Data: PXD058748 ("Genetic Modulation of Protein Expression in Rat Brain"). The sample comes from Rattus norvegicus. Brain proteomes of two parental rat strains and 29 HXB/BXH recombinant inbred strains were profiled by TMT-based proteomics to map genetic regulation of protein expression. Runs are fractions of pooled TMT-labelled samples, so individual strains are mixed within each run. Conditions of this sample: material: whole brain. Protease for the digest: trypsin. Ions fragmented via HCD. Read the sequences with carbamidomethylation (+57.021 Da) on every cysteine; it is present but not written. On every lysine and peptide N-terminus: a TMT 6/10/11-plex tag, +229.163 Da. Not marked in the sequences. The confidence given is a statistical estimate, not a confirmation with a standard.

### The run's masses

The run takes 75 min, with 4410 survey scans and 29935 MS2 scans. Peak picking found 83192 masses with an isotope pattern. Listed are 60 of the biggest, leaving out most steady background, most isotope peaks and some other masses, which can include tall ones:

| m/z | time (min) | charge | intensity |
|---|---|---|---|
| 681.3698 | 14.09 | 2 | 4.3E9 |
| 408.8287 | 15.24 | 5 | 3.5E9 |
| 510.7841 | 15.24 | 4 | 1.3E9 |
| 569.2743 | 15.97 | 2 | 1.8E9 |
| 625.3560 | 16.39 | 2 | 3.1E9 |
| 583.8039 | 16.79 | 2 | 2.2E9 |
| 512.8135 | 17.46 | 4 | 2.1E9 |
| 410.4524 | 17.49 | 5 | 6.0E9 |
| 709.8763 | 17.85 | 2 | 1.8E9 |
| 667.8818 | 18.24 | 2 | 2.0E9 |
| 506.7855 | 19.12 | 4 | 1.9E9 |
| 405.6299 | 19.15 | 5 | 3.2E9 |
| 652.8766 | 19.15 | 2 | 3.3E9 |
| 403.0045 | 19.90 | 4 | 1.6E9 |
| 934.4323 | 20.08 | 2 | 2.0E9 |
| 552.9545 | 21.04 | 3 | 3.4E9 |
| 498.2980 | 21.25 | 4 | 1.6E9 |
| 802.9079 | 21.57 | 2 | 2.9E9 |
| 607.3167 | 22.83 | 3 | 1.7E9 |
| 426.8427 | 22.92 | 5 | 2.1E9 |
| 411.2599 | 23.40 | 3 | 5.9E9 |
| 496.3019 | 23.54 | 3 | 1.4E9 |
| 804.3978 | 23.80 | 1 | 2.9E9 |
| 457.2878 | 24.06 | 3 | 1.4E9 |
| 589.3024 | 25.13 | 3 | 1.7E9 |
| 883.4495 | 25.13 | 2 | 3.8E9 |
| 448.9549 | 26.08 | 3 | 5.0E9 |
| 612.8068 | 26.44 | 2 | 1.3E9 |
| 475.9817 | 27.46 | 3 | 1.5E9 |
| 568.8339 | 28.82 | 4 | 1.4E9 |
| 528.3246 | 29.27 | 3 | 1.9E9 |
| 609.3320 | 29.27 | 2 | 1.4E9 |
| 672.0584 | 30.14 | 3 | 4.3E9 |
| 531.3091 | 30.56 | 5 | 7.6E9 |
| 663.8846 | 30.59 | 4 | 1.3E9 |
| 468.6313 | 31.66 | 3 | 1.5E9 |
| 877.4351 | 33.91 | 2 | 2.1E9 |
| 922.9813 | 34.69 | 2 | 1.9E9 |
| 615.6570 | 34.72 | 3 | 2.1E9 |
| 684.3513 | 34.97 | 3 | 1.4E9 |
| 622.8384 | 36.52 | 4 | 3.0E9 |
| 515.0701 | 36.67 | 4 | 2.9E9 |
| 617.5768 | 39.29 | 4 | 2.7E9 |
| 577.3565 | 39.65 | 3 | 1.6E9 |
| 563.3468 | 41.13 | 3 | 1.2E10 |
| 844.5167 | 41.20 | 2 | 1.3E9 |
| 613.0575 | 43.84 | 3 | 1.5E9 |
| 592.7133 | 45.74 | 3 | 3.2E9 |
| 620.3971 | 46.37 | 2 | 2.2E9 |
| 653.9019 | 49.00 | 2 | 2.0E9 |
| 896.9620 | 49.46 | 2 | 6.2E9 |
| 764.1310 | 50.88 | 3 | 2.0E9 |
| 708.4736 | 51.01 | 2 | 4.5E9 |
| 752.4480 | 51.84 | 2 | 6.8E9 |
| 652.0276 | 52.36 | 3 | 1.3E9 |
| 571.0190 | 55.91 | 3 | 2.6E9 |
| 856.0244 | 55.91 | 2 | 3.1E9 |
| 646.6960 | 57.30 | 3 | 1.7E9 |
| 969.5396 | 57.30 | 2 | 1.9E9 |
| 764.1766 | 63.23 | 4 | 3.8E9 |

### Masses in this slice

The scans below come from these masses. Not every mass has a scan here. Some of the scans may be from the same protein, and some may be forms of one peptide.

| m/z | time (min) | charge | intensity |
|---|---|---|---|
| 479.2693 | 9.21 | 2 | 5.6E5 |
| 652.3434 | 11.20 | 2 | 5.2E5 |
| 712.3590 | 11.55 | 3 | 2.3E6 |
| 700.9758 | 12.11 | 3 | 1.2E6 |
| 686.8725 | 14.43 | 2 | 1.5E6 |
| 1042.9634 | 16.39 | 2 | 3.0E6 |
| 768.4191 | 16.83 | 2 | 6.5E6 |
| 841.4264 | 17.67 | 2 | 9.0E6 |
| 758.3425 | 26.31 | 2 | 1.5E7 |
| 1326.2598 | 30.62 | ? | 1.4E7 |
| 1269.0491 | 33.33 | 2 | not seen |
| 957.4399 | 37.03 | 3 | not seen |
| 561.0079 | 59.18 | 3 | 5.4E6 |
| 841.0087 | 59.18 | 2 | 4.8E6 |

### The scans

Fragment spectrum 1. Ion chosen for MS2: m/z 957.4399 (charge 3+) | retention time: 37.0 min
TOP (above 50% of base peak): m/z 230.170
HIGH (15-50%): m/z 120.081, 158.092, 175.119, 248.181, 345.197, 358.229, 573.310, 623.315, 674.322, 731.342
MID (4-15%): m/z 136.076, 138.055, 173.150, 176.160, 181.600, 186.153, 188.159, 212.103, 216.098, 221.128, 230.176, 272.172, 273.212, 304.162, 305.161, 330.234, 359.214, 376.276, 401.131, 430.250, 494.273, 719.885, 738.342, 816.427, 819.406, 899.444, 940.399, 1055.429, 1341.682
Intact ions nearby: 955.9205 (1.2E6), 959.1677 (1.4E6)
Candidate: QSTSADFKDFDDDSDDEATFR (probable, 90%)
Explained peaks: imm. F = 120.081, y1-NH3 = 158.092, y1 = 175.119, cleaved tag = 230.170, y2-NH3 = 305.161, a1 = 330.234, b1 = 358.229, y4 = 494.273, y5 = 623.315, b9²⁺ = 719.885, y6 = 738.342, b6 = 819.406, b12-H2O²⁺ = 899.444, y8 = 940.399, y9 = 1055.429

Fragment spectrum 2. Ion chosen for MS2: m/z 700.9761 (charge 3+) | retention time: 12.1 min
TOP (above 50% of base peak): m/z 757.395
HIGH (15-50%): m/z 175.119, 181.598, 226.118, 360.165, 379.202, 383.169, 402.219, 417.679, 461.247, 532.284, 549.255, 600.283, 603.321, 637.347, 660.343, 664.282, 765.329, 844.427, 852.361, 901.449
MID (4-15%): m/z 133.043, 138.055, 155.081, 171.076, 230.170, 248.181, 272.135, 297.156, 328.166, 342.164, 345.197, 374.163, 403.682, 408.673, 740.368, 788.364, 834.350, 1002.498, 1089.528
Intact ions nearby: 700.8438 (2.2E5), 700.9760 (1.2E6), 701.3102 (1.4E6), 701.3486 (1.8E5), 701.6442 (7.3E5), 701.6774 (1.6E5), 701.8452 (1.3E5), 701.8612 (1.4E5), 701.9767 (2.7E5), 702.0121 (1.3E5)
Candidate: DGM[Oxidation]DTSCSTGSPGAATANR (confident, 99%)
Explained peaks: imm. C(cam) = 133.043, int(PG) = 155.081, y1 = 175.119, int(PGA) = 226.118, cleaved tag = 230.170, y2-NH3 = 272.135, int(PGAA) = 297.156, b1 = 345.197, y8²⁺ = 379.202, b2 = 402.219, y4 = 461.247, y5 = 532.284, b3 = 549.255, b4-CH4SO = 600.283, y6 = 603.321, y7 = 660.343, b4 = 664.282, y8-NH3 = 740.368, y8 = 757.395, b5 = 765.329, b6-CH4SO = 788.364, b6-H2O = 834.350, y9 = 844.427, b6 = 852.361, y10 = 901.449, y11 = 1002.498, y12 = 1089.528

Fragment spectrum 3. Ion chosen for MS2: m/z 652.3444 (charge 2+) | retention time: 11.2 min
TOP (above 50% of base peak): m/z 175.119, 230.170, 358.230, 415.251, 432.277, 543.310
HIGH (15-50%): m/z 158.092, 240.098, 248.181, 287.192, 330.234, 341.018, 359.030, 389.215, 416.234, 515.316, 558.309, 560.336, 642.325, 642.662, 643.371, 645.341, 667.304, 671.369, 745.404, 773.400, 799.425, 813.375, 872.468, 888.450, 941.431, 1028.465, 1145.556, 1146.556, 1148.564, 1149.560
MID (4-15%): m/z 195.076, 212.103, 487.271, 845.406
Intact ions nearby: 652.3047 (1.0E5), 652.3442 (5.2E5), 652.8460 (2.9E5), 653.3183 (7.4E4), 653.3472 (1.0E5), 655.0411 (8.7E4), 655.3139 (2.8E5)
Candidate: GEAASQVQER (confident, 99%)
Explained peaks: y1-NH3 = 158.092, y1 = 175.119, cleaved tag = 230.170, b1 = 287.192, b2 = 416.234, b3 = 487.271, b4 = 558.309, y5-NH3 = 642.325, b5 = 645.341, a6 = 745.404, b6 = 773.400, b7 = 872.468, y8 = 888.450
Likely also present: GAGQQQSQEM[Oxidation]M[Oxidation]EVDR/3 at m/z 652.30, with b2 = 358.230, y3 = 389.215, b3 = 415.251, b4 = 543.310, b5 = 671.369, b6 = 799.425

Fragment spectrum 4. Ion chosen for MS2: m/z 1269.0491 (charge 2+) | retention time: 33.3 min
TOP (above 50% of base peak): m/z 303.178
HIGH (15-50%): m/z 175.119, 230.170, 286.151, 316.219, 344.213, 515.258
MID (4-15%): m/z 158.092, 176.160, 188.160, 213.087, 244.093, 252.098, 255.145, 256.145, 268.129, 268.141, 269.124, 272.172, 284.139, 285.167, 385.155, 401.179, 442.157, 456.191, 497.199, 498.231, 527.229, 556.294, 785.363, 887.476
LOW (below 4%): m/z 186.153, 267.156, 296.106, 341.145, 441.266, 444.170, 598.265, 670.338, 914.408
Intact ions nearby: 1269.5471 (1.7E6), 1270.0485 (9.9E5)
Candidate: NPDNDEQGPWCYTTDPDQR (confident, 99%)
Explained peaks: y1-NH3 = 158.092, y1 = 175.119, int(PD) = 213.087, cleaved tag = 230.170, int(DQ) = 244.093, int(PW-CO) = 256.145, int(PW) = 284.139, y2-H2O = 285.167, y2-NH3 = 286.151, y2 = 303.178, a1 = 316.219, int(PDQ) = 341.145, b1 = 344.213, y3-NH3 = 401.179, b2 = 441.266, int(PDND) = 442.157, int(PWC) = 444.170, y4-NH3 = 498.231, y4 = 515.258, b3 = 556.294, b4 = 670.338, b5 = 785.363, b6 = 914.408

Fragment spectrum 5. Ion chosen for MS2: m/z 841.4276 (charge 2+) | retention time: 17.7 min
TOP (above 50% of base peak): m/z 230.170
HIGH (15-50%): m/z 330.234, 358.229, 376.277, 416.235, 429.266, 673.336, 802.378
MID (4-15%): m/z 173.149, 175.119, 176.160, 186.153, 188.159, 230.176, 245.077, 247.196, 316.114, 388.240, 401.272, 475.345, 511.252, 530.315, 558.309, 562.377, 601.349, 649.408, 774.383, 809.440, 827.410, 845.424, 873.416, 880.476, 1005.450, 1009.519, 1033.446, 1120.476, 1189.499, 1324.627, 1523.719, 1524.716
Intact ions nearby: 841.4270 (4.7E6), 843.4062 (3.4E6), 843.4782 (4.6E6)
Candidate: QAEDEACSSVK (confident, 99%)
Explained peaks: cleaved tag = 230.170, int(ED) = 245.077, int(AED) = 316.114, a1 = 330.234, b1 = 358.229, y1 = 376.277, a2 = 401.272, b2 = 429.266, y2 = 475.345, a3 = 530.315, b3 = 558.309, y3 = 562.377, y4 = 649.408, b4 = 673.336, a5 = 774.383, b5 = 802.378, y5 = 809.440, a6 = 845.424, b6 = 873.416, y6 = 880.476, a7 = 1005.450, y7 = 1009.519, b7 = 1033.446, b8 = 1120.476, b9-H2O = 1189.499, y10 = 1324.627

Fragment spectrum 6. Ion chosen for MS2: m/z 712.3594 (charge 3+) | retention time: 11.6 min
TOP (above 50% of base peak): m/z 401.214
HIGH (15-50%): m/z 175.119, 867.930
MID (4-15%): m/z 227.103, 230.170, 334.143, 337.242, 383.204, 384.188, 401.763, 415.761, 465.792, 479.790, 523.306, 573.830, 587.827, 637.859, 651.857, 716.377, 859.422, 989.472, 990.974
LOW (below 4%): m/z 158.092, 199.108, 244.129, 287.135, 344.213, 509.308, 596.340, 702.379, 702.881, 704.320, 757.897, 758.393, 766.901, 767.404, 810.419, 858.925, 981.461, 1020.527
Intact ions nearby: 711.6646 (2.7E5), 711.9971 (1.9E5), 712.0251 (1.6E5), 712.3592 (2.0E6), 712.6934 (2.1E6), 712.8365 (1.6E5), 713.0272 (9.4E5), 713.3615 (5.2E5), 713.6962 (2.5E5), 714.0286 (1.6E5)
Candidate: NKEQSEQETSDPER (confident, 99%)
Explained peaks: y1-NH3 = 158.092, y1 = 175.119, int(PE-CO) = 199.108, int(PE) = 227.103, cleaved tag = 230.170, y2-NH3 = 287.135, b1 = 344.213, y3-H2O = 383.204, y3-NH3 = 384.188, y3 = 401.214, b3²⁺ = 415.761, b4²⁺ = 479.790, b5²⁺ = 523.306, b6²⁺ = 587.827, b7²⁺ = 651.857, y6 = 704.320, b8²⁺ = 716.377, b9-H2O²⁺ = 757.897, b9-NH3²⁺ = 758.393, b9²⁺ = 766.901, b9²⁺ iso1 = 767.404, b10²⁺ = 810.419, b11-H2O²⁺ = 858.925, b11-NH3²⁺ = 859.422, b11²⁺ = 867.930

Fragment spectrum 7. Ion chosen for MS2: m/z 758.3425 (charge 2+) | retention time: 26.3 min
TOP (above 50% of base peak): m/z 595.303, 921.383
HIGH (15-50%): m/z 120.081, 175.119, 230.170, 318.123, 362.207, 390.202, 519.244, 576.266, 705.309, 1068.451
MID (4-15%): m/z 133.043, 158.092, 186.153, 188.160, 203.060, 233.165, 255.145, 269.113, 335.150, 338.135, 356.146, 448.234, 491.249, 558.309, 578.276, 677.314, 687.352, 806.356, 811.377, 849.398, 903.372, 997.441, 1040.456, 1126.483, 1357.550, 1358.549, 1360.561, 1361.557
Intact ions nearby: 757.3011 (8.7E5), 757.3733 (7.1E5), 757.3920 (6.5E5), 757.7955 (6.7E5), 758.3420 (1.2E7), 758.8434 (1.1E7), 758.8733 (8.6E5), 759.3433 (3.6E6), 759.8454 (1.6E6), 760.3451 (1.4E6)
Candidate: CEGETDFICR (confident, 99%)
Explained peaks: imm. F = 120.081, imm. C(cam) = 133.043, y1-NH3 = 158.092, y1 = 175.119, cleaved tag = 230.170, y2-NH3 = 318.123, y2 = 335.150, a1 = 362.207, b1 = 390.202, y3 = 448.234, a2 = 491.249, b2 = 519.244, b3 = 576.266, y4-NH3 = 578.276, y4 = 595.303, a4 = 677.314, b4 = 705.309, b5 = 806.356, y6 = 811.377, b6-H2O = 903.372, b6 = 921.383, y8 = 997.441, a7 = 1040.456, b7 = 1068.451, y9 = 1126.483

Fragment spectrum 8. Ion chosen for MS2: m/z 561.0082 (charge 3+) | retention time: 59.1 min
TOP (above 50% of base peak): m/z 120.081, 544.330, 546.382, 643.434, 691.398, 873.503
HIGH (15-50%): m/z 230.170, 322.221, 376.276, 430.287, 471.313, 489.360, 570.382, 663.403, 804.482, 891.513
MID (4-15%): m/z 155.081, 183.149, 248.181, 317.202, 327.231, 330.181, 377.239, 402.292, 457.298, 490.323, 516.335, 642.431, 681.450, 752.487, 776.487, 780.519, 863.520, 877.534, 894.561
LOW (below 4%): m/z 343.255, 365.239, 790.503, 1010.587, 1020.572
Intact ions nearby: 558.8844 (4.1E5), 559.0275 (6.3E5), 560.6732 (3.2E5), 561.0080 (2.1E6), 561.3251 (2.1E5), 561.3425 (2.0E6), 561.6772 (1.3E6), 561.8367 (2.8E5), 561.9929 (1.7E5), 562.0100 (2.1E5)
Candidate: SLNFLSFPGLK (confident, 99%)
Explained peaks: imm. F = 120.081, int(PG) = 155.081, cleaved tag = 230.170, b1 = 317.202, y4²⁺ = 322.221, y1 = 376.276, a2 = 402.292, b2 = 430.287, y2 = 489.360, a3 = 516.335, b3 = 544.330, y3 = 546.382, y4 = 643.434, a4 = 663.403, b4 = 691.398, a5 = 776.487, y5 = 790.503, b5 = 804.482, a6 = 863.520, b6-H2O = 873.503, y6 = 877.534, b6 = 891.513, b7-H2O = 1020.572

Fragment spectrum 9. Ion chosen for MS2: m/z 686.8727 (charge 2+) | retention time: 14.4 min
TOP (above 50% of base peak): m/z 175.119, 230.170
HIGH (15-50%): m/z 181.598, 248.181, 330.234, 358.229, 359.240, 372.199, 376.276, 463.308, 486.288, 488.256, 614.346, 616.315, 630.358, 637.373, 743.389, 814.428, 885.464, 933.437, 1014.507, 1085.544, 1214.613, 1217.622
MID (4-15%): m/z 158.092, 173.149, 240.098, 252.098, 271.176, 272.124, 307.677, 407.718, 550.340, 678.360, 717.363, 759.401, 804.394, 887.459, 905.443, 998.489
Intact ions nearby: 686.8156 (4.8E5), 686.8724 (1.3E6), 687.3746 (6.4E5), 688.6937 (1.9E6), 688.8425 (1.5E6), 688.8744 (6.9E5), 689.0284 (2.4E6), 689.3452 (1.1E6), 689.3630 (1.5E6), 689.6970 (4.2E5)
Candidate: QQQEAAEAIR (confident, 99%)
Explained peaks: y1-NH3 = 158.092, y1 = 175.119, cleaved tag = 230.170, y2-NH3 = 271.176, int(EAA) = 272.124, a1 = 330.234, b1 = 358.229, y3 = 359.240, b2 = 486.288, b3 = 614.346, y6 = 630.358, prec-NH3²⁺ = 678.360, b4 = 743.389, y7 = 759.401, b5 = 814.428, b6 = 885.464, y8 = 887.459, y9-NH3 = 998.489, b7 = 1014.507, b8 = 1085.544

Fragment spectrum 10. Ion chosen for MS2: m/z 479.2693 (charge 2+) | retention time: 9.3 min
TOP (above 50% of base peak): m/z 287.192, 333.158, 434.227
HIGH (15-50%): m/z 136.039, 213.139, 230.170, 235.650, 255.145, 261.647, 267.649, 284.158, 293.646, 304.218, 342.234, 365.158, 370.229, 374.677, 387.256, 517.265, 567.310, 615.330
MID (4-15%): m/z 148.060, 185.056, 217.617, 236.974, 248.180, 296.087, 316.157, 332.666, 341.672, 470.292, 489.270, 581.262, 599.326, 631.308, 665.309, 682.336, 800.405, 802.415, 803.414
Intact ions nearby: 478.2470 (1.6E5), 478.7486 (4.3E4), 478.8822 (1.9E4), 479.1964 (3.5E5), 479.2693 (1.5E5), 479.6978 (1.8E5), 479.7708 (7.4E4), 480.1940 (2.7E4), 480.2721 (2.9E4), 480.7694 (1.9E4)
Candidate: EGAAGAPR (probable, 90%)
Explained peaks: cleaved tag = 230.170, y2-NH3 = 255.145, y7 = 599.326, b5 = 615.330

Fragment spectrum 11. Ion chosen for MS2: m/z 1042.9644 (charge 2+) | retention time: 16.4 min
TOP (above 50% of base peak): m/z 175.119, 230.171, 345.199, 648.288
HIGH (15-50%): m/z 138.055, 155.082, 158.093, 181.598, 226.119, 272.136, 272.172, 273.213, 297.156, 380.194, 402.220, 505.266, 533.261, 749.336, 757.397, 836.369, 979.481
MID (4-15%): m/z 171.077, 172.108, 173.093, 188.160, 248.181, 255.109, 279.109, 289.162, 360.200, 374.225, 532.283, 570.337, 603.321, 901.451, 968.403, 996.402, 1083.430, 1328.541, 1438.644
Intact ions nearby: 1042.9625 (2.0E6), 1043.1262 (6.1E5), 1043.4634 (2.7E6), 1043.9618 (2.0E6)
Compared with scan 2, this peptide measures about 15.99 Da lighter. Recurring here: scan 2's b1, b2, y1, y5, y6, y8 and y10. Moved by the same mass: scan 2's b3 to 533.261, b4 to 648.288, b5 to 749.336, b6 to 836.369.
Candidate: DGMDTSCSTGSPGAATANR (confident, 99%)
Explained peaks: int(PG) = 155.082, y1-NH3 = 158.093, int(AT) = 173.093, y1 = 175.119, int(PGA) = 226.119, cleaved tag = 230.171, y2-NH3 = 272.136, y2 = 289.162, int(PGAA) = 297.156, b1 = 345.199, y3 = 360.200, a2 = 374.225, b2 = 402.220, a3 = 505.266, y5 = 532.283, b3 = 533.261, y6 = 603.321, b4 = 648.288, b5 = 749.336, y8 = 757.397, b6 = 836.369, y10 = 901.451, a7 = 968.403, b7 = 996.402, b8 = 1083.430, b11 = 1328.541

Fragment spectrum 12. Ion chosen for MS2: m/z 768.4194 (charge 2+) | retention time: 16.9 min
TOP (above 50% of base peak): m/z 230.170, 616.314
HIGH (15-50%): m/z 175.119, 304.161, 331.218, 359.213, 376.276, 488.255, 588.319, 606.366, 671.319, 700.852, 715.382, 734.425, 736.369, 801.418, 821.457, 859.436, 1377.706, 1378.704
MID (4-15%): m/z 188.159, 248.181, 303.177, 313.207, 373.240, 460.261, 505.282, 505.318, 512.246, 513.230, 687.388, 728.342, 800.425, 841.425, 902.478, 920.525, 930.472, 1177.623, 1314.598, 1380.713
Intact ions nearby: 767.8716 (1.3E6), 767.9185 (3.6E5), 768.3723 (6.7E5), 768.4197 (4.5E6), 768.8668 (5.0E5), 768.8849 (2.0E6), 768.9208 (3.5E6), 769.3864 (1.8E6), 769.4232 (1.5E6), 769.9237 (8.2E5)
Candidate: EEQVSGATEK (confident, 99%)
Explained peaks: cleaved tag = 230.170, a1 = 331.218, b1 = 359.213, y1 = 376.276, a2 = 460.261, b2 = 488.255, y2 = 505.318, a3 = 588.319, y3 = 606.366, b3 = 616.314, a4 = 687.388, b4 = 715.382, y5 = 734.425, y6 = 821.457, b6-H2O = 841.425, b6 = 859.436, a7 = 902.478, y7 = 920.525, b7 = 930.472, y9 = 1177.623

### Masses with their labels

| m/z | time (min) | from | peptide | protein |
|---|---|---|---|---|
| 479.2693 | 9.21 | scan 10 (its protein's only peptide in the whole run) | EGAAGAPR | Necap2 (rests on one peptide) |
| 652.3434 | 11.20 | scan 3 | GEAASQVQER | Dst |
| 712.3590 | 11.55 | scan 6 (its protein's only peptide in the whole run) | NKEQSEQETSDPER | Dlg2 (rests on one peptide) |
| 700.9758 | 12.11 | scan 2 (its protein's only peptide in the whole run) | DGM[Oxidation]DTSCSTGSPGAATANR | S1pr5 (rests on one peptide) |
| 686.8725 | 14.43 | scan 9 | QQQEAAEAIR | Dst |
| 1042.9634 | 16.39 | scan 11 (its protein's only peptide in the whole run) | DGMDTSCSTGSPGAATANR | S1pr5 (rests on one peptide) |
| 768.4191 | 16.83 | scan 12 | EEQVSGATEK | Dst |
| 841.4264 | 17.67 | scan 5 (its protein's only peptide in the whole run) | QAEDEACSSVK | Miga1 (rests on one peptide) |
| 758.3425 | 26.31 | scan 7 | CEGETDFICR | Plg |
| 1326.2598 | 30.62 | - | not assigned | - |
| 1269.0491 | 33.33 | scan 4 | NPDNDEQGPWCYTTDPDQR | Plg |
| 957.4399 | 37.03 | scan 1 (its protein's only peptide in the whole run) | QSTSADFKDFDDDSDDEATFR | Pabpc1l2b (rests on one peptide) |
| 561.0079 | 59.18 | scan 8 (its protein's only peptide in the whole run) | SLNFLSFPGLK | Npl (rests on one peptide) |
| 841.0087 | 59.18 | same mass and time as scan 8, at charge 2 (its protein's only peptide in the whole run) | SLNFLSFPGLK | Npl (rests on one peptide) |

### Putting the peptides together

- Scans 3, 9 and 12: 3 peptides of Dystonin (Dst, A0A8I5ZQD4). These scans cover residues 5366-5375, 5845-5854 and 6289-6298 of its 7701 residues.
- Scans 4 and 7: 2 peptides of Plasminogen (Plg, Q01177). These scans cover residues 53-62 and 154-172 of its 812 residues.